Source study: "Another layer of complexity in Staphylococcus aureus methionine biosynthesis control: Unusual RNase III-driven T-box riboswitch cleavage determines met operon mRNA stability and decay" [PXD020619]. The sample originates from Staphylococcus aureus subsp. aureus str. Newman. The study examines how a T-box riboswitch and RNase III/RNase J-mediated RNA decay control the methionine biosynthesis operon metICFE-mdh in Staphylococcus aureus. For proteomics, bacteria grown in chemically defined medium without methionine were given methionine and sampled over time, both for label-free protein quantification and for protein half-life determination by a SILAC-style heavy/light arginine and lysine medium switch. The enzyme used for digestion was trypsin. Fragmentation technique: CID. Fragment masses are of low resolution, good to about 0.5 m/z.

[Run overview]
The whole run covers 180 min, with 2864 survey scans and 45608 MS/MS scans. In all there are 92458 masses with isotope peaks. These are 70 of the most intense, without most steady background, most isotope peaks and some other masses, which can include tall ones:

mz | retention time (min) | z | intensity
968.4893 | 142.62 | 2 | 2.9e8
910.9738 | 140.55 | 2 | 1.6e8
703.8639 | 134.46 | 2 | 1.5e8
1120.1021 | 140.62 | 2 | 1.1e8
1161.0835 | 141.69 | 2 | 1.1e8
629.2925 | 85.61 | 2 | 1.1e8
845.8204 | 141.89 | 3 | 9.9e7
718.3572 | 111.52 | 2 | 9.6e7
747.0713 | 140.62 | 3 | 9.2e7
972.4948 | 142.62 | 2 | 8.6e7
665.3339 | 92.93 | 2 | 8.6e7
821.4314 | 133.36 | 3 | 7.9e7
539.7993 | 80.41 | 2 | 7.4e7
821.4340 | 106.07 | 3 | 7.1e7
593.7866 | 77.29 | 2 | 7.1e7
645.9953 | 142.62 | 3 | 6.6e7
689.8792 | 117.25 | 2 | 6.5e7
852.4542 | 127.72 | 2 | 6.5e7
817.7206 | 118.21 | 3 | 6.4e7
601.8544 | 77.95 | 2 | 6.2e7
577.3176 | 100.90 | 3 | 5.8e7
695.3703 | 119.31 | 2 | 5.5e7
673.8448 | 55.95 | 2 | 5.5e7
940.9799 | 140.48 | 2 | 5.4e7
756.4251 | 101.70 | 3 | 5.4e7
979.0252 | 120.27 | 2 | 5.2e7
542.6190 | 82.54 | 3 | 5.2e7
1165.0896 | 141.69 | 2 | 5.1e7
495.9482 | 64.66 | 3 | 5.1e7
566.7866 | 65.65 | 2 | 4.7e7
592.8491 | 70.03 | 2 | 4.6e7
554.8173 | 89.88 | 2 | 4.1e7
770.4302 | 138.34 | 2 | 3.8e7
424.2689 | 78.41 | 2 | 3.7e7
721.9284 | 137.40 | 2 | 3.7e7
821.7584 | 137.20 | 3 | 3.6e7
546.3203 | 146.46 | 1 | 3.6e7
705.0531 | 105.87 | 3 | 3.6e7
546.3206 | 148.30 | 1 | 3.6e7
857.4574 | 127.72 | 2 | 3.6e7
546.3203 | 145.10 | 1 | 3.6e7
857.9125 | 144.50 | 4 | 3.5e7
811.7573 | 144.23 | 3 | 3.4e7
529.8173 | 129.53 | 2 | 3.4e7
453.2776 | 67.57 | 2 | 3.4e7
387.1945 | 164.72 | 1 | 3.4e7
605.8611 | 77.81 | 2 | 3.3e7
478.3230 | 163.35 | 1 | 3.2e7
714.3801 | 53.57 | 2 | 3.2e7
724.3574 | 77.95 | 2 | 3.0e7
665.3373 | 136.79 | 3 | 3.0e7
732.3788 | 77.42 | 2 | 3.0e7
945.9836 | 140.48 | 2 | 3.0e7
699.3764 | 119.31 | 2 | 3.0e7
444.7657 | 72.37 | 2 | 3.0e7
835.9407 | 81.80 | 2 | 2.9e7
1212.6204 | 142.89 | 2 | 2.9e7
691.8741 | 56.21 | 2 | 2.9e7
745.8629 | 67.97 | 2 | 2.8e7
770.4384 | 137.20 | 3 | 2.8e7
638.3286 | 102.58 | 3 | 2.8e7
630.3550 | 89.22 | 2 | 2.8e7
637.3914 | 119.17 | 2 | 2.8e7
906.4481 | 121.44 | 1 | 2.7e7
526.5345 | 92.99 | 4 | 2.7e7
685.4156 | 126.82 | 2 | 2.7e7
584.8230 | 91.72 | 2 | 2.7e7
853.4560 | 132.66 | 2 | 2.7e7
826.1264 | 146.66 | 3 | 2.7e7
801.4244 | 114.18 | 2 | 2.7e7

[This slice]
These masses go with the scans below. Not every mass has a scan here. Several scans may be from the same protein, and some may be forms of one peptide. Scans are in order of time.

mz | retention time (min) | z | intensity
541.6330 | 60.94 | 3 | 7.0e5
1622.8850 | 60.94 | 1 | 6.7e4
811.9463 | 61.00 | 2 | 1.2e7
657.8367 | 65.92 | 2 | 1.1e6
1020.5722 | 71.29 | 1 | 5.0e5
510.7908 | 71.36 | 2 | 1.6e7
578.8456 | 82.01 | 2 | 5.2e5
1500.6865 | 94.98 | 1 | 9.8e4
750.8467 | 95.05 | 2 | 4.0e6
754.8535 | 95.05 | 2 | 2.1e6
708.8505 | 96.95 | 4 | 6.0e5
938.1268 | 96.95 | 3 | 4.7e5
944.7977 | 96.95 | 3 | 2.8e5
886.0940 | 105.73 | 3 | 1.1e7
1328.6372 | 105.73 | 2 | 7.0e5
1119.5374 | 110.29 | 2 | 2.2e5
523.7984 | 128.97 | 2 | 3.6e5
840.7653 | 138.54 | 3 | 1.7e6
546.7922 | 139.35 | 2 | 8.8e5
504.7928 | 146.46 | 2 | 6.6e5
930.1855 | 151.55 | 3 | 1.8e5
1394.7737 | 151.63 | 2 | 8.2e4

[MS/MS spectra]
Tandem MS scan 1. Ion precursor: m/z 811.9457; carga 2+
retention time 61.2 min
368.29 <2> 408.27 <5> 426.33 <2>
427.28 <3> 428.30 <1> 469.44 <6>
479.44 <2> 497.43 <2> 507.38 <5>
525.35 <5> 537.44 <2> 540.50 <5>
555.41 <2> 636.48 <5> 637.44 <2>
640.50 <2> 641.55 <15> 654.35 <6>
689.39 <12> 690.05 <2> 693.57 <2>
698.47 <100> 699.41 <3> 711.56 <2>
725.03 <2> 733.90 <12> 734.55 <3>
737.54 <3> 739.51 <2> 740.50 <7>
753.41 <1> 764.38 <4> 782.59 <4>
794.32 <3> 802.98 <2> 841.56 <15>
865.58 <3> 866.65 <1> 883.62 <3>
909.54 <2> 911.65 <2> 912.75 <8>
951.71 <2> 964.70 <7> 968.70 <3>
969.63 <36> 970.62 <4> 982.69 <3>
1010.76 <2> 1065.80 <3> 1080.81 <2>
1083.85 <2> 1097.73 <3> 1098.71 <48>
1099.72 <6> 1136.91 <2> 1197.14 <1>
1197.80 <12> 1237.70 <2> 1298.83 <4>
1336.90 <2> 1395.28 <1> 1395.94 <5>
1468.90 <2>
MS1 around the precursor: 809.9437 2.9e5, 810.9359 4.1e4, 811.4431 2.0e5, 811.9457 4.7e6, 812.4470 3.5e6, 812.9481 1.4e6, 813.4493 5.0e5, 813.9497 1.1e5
Best hit: VGAPTVEGATVTATVNK[+8.0142], probability 99%
Protein: Large ribosomal subunit protein bL21 (rplU, A6QHI9)
Assignments:
y14^2 698.47
y11 1098.71
y10 969.63
y8 841.56
y6 641.55
y15^2 733.90
y14-18^2 689.39
y12 1197.80
y9 912.75
y7 740.50
b11-18 964.70
y4 469.44
b7 654.35
y11 M+1 1099.72
b6-18 507.38
b7-18 636.48
b5-18 408.27
y14 1395.94
y5 540.50
b6 525.35
y13 1298.83
y10 M+1 970.62
b9-18 764.38
b9 782.59
b12-18 1065.80
b10 883.62
b11 982.69
b10-18 865.58
b13-18 1136.91
b5 426.33
y11-18 1080.81
b12 1083.85
b7-18 M+1 637.44
b14-18 1237.70
b16 1468.90
b10-18 M+1 866.65

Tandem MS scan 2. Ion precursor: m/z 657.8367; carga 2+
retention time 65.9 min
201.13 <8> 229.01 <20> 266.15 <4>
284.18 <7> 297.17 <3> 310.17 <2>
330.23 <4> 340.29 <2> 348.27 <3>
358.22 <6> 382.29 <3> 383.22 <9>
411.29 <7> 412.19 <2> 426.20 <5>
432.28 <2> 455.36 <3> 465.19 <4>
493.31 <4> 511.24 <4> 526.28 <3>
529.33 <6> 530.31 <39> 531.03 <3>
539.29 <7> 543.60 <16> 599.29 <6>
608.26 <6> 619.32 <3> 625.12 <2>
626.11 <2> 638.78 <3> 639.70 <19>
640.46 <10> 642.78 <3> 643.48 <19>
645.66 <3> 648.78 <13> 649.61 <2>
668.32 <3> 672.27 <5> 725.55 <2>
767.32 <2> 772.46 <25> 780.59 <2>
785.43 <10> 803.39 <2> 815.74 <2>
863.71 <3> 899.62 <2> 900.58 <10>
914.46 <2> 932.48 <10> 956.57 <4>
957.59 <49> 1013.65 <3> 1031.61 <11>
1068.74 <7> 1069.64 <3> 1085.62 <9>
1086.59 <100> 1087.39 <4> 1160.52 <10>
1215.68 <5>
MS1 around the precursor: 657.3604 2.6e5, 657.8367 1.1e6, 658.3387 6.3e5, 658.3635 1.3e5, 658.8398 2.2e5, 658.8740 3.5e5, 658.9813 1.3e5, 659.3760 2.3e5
Best hit: VEEGQEIFVEK[+8.0142], probability 99%
Protein: Large ribosomal subunit protein bL21 (rplU, A6QHI9)
Assignments:
y9 1086.59
y8 957.59
y4 530.31
y6 772.46
b2 229.01
y5 643.48
parent-18^2 648.78
b9 1031.61
y7 900.58
b7 785.43
b8 932.48
b10 1160.52
y3 383.22
a2 201.13
y2 284.18
b3 358.22
y10 1215.68
b6 672.27
a3 330.23
y2-18 266.15
b5-17 526.28
b3-18 340.29
b8-18 914.46
b7-18 767.32

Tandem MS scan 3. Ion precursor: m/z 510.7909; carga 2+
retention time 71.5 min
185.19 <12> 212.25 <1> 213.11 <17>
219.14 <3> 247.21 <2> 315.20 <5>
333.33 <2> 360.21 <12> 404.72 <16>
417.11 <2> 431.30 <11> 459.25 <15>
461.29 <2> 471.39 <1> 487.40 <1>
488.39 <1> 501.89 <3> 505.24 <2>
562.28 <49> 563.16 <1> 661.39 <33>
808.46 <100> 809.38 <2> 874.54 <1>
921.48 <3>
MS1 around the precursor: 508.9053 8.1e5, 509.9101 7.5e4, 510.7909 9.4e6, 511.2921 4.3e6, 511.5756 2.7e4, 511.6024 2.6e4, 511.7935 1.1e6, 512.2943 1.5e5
Best hit: VLFVGGDSVK, probability 99%
Protein: Large ribosomal subunit protein bL21 (rplU, A6QHI9)
Assignments:
y8 808.46
y6 562.28
y7 661.39
b2 213.11
y8^2 404.72
b4 459.25
a2 185.19
b3 360.21
a4 431.30
y3-18 315.20
y9 921.48
parent-18^2 501.89
y9^2 461.29
y8 M+1 809.38
y6 M+1 563.16
b9 874.54

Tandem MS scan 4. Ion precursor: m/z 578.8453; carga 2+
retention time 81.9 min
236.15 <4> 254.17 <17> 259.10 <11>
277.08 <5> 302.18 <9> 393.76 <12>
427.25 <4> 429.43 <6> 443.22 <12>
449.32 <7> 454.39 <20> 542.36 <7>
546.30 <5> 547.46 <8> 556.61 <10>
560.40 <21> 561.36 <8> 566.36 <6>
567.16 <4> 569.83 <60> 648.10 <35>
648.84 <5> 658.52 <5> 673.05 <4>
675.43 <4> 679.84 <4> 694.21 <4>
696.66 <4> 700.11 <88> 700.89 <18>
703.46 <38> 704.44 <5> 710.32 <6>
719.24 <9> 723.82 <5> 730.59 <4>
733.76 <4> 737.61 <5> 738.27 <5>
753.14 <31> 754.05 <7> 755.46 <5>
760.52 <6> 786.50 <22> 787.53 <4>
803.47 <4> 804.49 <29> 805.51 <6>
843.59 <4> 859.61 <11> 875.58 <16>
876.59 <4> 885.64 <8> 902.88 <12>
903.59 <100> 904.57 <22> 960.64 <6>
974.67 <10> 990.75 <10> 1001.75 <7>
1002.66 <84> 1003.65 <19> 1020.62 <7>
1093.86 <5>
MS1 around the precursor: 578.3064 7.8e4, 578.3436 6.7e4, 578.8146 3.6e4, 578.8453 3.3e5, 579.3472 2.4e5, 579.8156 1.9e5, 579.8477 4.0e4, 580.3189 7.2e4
Best hit: R[+10.0083]FLFETVVK[+8.0142], probability 99%
Protein: Glucose-6-phosphate isomerase (pgi, A6QFH3)
Assignments:
b7 903.59
b8 1002.66
parent-18^2 569.83
b5 703.46
b6 804.49
b6-18 786.50
b7 M+1 904.57
y4 454.39
b8 M+1 1003.65
y2 254.17
a7 875.58
y8 990.75
a8 974.67
b7-18 885.64
y5-17 566.36
b6 M+1 805.51
b5 M+1 704.44
a5 675.43
y6 730.59
y7 843.59
b3 427.25

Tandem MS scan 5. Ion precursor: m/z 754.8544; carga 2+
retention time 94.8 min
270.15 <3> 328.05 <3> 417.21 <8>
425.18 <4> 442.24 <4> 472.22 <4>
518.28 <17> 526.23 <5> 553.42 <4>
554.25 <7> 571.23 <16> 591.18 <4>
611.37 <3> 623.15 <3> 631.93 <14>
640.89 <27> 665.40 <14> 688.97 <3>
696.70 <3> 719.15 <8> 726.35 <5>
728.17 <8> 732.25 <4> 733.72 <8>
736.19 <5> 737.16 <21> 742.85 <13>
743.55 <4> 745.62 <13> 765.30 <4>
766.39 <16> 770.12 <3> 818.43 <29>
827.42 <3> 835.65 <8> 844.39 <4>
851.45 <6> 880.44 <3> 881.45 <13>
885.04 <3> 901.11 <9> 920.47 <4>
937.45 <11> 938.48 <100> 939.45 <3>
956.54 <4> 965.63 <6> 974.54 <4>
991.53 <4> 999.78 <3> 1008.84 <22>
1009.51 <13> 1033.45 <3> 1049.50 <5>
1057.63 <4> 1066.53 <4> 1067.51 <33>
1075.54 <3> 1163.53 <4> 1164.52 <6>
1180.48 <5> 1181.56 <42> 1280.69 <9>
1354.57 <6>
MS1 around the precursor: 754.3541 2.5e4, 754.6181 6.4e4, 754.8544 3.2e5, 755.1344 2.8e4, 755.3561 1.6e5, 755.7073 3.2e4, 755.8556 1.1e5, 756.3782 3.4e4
Best hit: LDVNEGDTFTFDK[+8.0142], probability 99%
Protein: Large ribosomal subunit protein bL21 (rplU, A6QHI9)
Assignments:
y8 938.48
y10 1181.56
y9 1067.51
y11^2 640.89
y4 518.28
y6 766.39
b5 571.23
y11-18^2 631.93
y5 665.40
y7 881.45
y11 1280.69
y3 417.21
b5-17 554.25
b12 1354.57
y10-17 1164.52
b7-17 726.35
y9-18 1049.50
b4 442.24
y10-18 1163.53
y8-18 920.47
b5-18 553.42
b9-17 974.54
b4-17 425.18
b9 991.53
b8 844.39
y8 M+1 939.45
b8-17 827.42
b10-17 1075.54
b6-17 611.37
y2 270.15

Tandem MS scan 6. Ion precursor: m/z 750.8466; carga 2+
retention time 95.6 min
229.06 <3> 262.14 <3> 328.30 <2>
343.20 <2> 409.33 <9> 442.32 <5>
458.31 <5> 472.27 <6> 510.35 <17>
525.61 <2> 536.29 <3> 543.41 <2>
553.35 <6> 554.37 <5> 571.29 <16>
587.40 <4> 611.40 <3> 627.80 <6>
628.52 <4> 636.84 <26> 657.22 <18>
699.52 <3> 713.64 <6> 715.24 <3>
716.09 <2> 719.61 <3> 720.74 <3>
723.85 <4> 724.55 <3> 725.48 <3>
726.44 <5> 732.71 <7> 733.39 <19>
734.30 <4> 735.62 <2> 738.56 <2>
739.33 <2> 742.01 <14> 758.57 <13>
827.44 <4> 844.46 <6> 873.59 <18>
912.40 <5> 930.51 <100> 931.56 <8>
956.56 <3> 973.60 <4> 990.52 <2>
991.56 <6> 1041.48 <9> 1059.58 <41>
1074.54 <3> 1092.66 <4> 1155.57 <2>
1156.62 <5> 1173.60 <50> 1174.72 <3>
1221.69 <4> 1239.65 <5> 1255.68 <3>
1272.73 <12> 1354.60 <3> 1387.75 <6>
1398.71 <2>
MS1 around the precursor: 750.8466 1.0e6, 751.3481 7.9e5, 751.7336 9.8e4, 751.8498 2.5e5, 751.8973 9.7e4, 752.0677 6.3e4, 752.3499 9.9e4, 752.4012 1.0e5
Against scan 5, the neutral mass is about 8.02 Da lighter. Shared peaks include that scan's b4, b5, b8, b9 and b12. Shifted by that mass: scan 5's y2 to 262.14, y3 to 409.33, y4 to 510.35, y5 to 657.22, y6 to 758.57.
Best hit: LDVNEGDTFTFDK, probability 99%
Protein: Large ribosomal subunit protein bL21 (rplU, A6QHI9)
Assignments:
y8 930.51
y10 1173.60
y9 1059.58
y11^2 636.84
y7 873.59
y5 657.22
y4 510.35
b5 571.29
parent-18^2 742.01
y6 758.57
y11 1272.73
y9-18 1041.48
y3 409.33
y8 M+1 931.56
b5-18 553.35
y12 1387.75
b9 991.56
b8 844.46
y10-17 1156.62
b4 442.32
b7-17 726.44
b11 1239.65
b11-18 1221.69
b9-18 973.60
b8-17 827.44
y10^2 587.40
b10 1092.66
b6-17 611.40
b10-18 1074.54
b12 1354.60
y2 262.14
y10 M+1 1174.72
y11-17 1255.68
b7-18 725.48
y10-18 1155.57
b3 328.30
a5 543.41

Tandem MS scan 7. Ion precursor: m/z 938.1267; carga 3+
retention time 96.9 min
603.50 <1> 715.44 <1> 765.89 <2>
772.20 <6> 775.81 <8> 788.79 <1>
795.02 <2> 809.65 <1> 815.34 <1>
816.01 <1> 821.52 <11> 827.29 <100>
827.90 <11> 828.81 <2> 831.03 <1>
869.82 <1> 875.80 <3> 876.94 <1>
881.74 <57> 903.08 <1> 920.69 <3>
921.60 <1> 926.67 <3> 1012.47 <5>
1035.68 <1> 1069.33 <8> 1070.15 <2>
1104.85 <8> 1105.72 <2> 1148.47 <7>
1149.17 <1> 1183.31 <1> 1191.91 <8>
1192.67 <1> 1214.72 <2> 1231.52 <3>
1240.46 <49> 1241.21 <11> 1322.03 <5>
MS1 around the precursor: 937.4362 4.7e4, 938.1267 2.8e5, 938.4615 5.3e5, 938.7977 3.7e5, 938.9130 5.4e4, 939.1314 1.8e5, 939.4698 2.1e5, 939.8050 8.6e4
Best hit: GIYPSSANYTTDLHSLGQYVQEGRR, probability 99%
Protein: Glucose-6-phosphate isomerase (pgi, A6QFH3)
Assignments:
y22^3 827.29
y23^3 881.74
y22^2 1240.46
b23^2 1241.21
y19^2 1104.85
y21^2 1191.91
y18^2 1069.33
y17^2 1012.47
y23^2 1322.03
y21^3 795.02

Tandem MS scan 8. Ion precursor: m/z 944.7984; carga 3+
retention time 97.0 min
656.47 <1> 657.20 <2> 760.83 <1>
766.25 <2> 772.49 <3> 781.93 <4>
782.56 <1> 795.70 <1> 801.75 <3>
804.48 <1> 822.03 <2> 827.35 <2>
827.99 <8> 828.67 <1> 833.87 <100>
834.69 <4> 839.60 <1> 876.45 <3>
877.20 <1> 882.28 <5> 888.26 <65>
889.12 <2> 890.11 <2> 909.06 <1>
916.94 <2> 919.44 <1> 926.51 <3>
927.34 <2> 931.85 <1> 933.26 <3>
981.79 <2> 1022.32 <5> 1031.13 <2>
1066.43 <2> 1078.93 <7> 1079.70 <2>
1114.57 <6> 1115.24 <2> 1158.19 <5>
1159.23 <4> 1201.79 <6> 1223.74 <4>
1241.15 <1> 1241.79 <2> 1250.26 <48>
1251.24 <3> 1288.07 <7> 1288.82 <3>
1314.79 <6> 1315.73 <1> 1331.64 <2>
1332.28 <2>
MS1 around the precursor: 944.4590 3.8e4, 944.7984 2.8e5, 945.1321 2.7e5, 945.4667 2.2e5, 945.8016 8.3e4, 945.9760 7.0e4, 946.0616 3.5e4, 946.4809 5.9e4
Compared with scan 7, the neutral mass is about 20.02 Da heavier. Shifted by that mass, divided by the ion's charge: scan 7's y18^2 to 1078.93, y19^2 to 1114.57, y21^2 to 1201.79, y22^2 to 1250.26, y22^3 to 833.87.
Best hit: GIYPSSANYTTDLHSLGQYVQEGR[+10.0083]R[+10.0083], probability 99%
Protein: Glucose-6-phosphate isomerase (pgi, A6QFH3)
Assignments:
y22^3 833.87
y23^3 888.26
y22^2 1250.26
y18^2 1078.93
y21^2 1201.79
y19^2 1114.57
y20^2 1158.19
y13^2 781.93

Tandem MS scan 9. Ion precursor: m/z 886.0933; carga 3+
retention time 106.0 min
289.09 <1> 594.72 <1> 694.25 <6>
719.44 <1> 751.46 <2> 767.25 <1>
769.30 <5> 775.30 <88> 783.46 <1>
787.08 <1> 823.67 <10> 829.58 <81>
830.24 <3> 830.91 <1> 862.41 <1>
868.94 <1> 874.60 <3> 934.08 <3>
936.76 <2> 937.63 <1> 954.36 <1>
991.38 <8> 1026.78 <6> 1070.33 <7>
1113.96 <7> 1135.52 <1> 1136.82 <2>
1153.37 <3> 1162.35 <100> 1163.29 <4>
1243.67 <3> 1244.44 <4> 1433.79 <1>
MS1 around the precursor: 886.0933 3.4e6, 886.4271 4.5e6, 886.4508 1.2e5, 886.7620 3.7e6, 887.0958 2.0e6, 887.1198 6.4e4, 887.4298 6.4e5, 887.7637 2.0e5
Relative to scan 7, this peptide measures about 156.10 Da lighter. Moved by the same mass, divided by the ion's charge: that scan's y17^2 to 934.08 (y16^2 here), y18^2 to 991.38 (y17^2 here), y21^2 to 1113.96 (y20^2 here), y22^2 to 1162.35 (y21^2 here), y22^3 to 775.30 (y21^3 here).
Best hit: GIYPSSANYTTDLHSLGQYVQEGR, probability 90%
Protein: Glucose-6-phosphate isomerase (pgi, A6QFH3)
Assignments:
y21^2 1162.35
y21^3 775.30
y22^3 829.58
y22-18^3 823.67
y17^2 991.38
y20^2 1113.96
y19^2 1070.33
y12^2 694.25
y22^2 1243.67
y21-18^2 1153.37
y16^2 934.08

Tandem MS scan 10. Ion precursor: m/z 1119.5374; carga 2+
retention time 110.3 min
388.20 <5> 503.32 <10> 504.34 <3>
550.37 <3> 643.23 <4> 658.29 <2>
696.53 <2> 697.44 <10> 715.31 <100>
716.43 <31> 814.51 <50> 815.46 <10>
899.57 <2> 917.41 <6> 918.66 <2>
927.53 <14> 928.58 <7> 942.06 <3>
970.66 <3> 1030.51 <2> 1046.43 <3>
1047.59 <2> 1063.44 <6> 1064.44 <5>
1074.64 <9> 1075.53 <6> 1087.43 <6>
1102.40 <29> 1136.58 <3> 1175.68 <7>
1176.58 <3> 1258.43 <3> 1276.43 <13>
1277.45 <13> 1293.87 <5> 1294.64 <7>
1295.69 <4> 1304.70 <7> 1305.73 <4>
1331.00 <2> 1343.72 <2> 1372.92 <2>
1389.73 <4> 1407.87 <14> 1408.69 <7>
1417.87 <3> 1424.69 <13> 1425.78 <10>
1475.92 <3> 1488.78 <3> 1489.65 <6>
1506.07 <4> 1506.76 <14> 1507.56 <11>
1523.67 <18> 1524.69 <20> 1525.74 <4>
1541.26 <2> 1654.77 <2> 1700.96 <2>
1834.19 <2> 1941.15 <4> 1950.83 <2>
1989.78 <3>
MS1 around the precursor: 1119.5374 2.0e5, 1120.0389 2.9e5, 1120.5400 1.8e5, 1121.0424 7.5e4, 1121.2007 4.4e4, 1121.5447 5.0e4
Best hit: [+57.0215]-QLATNEGYETFIVPDDVGGR, probability 70%
Protein: Glucose-6-phosphate isomerase (pgi, A6QFH3), if the peptide is right
Assignments:
y7 715.31
y8 814.51
y7 M+1 716.43
y14 1524.69
b13 1523.67
y9 927.53
b13-17 or y14-18 1506.76
b12 1424.69
y5 503.32
b6-17 or y7-18 697.44
b12 M+1 1425.78
y8 M+1 815.46
y10 1074.64
y11 1175.68
y9 M+1 928.58
y12 1304.70
b11-17 1294.64
y10 M+1 1075.53
b9 1063.44
b8-17 917.41
b9 M+1 1064.44
y4 388.20
b11-17 M+1 1295.69
y12 M+1 1305.73
y14 M+1 1525.74
b9-17 1046.43
a10 1136.58
y5 M+1 504.34
y18^2 970.66
y11 M+1 1176.58
b9-17 M+1 1047.59

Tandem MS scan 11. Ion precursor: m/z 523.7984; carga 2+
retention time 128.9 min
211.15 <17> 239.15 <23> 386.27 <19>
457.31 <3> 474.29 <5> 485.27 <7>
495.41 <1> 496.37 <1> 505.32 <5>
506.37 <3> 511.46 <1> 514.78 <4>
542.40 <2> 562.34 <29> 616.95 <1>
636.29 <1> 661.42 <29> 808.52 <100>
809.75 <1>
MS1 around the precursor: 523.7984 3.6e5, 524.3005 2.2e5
Best hit: unassigned

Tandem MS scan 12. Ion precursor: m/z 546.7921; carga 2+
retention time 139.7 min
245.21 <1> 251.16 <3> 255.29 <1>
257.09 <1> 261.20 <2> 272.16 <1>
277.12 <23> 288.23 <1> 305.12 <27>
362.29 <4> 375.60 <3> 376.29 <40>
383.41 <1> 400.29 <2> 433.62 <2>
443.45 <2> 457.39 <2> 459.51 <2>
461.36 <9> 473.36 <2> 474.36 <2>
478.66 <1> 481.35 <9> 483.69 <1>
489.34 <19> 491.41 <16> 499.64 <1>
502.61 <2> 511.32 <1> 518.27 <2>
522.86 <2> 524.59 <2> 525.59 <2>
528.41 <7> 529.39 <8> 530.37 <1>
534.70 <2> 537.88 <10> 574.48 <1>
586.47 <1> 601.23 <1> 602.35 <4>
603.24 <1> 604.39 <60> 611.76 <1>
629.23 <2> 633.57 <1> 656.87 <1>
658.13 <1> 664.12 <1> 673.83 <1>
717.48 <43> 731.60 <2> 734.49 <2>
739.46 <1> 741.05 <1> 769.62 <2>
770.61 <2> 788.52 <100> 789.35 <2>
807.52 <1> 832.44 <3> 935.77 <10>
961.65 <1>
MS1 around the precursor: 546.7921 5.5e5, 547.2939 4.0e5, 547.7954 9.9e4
Best hit: [+26.0157]-MFAIIETGGK, probability 70%
Protein: Large ribosomal subunit protein bL21 (rplU, A6QHI9), if the peptide is right
Assignments:
y8 788.52
y6 604.39
y7 717.48
b3 376.29
b2 305.12
a2 277.12
b4 489.34
y5 491.41
y9 935.77
parent-18^2 537.88
a4 461.36
y4 362.29
b5 602.35
b7 832.44
y8 M+1 789.35
y8-18 770.61
b5 M+1 603.24

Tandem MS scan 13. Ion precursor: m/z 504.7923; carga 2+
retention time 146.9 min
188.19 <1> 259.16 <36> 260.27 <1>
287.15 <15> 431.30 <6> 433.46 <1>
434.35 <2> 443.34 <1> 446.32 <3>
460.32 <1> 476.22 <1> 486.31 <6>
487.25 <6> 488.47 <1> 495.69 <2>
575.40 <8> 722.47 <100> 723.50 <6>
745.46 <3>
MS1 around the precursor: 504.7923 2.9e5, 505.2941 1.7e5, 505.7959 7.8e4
Best hit: [+26.0157]-FLFETVVK, probability 30%
Protein: Glucose-6-phosphate isomerase (pgi, A6QFH3), if the peptide is right
Assignments:
y6 722.47
a2 259.16
b2 287.15
y5 575.40
y6 M+1 723.50
b6-18 745.46
y4 446.32
b3 434.35
parent-18^2 495.69

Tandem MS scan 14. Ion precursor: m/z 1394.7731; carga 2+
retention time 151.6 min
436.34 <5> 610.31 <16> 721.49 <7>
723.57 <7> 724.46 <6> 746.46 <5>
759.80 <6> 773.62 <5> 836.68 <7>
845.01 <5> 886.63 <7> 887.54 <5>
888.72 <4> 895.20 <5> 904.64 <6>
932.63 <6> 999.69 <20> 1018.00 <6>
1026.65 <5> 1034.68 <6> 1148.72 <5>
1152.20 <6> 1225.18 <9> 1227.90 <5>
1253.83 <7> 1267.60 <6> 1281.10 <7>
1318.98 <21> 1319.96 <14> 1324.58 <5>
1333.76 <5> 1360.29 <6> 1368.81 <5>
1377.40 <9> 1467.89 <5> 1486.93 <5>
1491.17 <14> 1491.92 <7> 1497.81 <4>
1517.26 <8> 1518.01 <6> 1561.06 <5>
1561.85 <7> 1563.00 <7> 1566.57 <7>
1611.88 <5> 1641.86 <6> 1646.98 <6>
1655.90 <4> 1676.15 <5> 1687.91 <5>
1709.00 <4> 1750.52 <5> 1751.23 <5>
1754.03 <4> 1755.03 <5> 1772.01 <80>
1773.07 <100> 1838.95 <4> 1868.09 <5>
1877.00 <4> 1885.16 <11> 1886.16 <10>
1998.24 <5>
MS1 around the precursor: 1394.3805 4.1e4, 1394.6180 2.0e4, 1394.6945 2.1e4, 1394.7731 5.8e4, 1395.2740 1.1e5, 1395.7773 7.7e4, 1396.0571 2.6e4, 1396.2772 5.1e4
Best hit: YSVLTAVGLLPIATAGINIEAMMIGAAK, probability 90%
Protein: Glucose-6-phosphate isomerase (pgi, A6QFH3)
Assignments:
y18 M+1 1773.07
y18 1772.01
y13 1318.98
b10-18 or y20^2 999.69
y15 1491.17
y13 M+1 1319.96
y19 1885.16
y19 M+1 1886.16
y16 M+1 1563.00
y16 1561.85
y7 721.49
y10 1034.68
y11 1148.72
b8-18 773.62
y20 1998.24
b12 1227.90
y18-18 1754.03

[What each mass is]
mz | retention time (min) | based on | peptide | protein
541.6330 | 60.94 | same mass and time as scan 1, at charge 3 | VGAPTVEGATVTATVNK[+8.0142] | rplU
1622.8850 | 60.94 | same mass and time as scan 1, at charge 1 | VGAPTVEGATVTATVNK[+8.0142] | rplU
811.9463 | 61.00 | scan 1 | VGAPTVEGATVTATVNK[+8.0142] | rplU
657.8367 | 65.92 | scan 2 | VEEGQEIFVEK[+8.0142] | rplU
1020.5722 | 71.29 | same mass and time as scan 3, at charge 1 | VLFVGGDSVK | rplU
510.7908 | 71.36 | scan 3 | VLFVGGDSVK | rplU
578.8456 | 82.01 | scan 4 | R[+10.0083]FLFETVVK[+8.0142] | pgi
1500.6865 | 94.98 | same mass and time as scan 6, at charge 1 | LDVNEGDTFTFDK | rplU
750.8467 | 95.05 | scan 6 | LDVNEGDTFTFDK | rplU
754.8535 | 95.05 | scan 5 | LDVNEGDTFTFDK[+8.0142] | rplU
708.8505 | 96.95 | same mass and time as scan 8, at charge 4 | GIYPSSANYTTDLHSLGQYVQEGR[+10.0083]R[+10.0083] | pgi
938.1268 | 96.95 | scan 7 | GIYPSSANYTTDLHSLGQYVQEGRR | pgi
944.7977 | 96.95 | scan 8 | GIYPSSANYTTDLHSLGQYVQEGR[+10.0083]R[+10.0083] | pgi
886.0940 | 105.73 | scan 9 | GIYPSSANYTTDLHSLGQYVQEGR | pgi
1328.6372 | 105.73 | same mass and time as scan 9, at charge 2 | GIYPSSANYTTDLHSLGQYVQEGR | pgi
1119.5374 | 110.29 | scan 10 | [+57.0215]-QLATNEGYETFIVPDDVGGR (uncertain) | pgi, if the peptide is right
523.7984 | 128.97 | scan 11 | unknown | -
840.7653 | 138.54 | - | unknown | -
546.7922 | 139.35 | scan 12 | [+26.0157]-MFAIIETGGK (uncertain) | rplU, if the peptide is right
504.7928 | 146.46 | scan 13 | [+26.0157]-FLFETVVK (only a guess) | pgi, if the peptide is right
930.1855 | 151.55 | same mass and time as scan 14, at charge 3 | YSVLTAVGLLPIATAGINIEAMMIGAAK | pgi
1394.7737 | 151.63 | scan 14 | YSVLTAVGLLPIATAGINIEAMMIGAAK | pgi

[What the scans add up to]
- Scans 1, 2, 3, 5 and 6: 4 peptides of Large ribosomal subunit protein bL21 (rplU, A6QHI9). These scans cover residues 14-64 of its 102 residues. Scan 12 may belong here too.
- Scans 4, 7, 8, 9 and 14: 4 peptides of Glucose-6-phosphate isomerase (pgi, A6QFH3). These scans cover residues 203-230 and 293-325 of its 443 residues. Scans 10 and 13 may belong here too.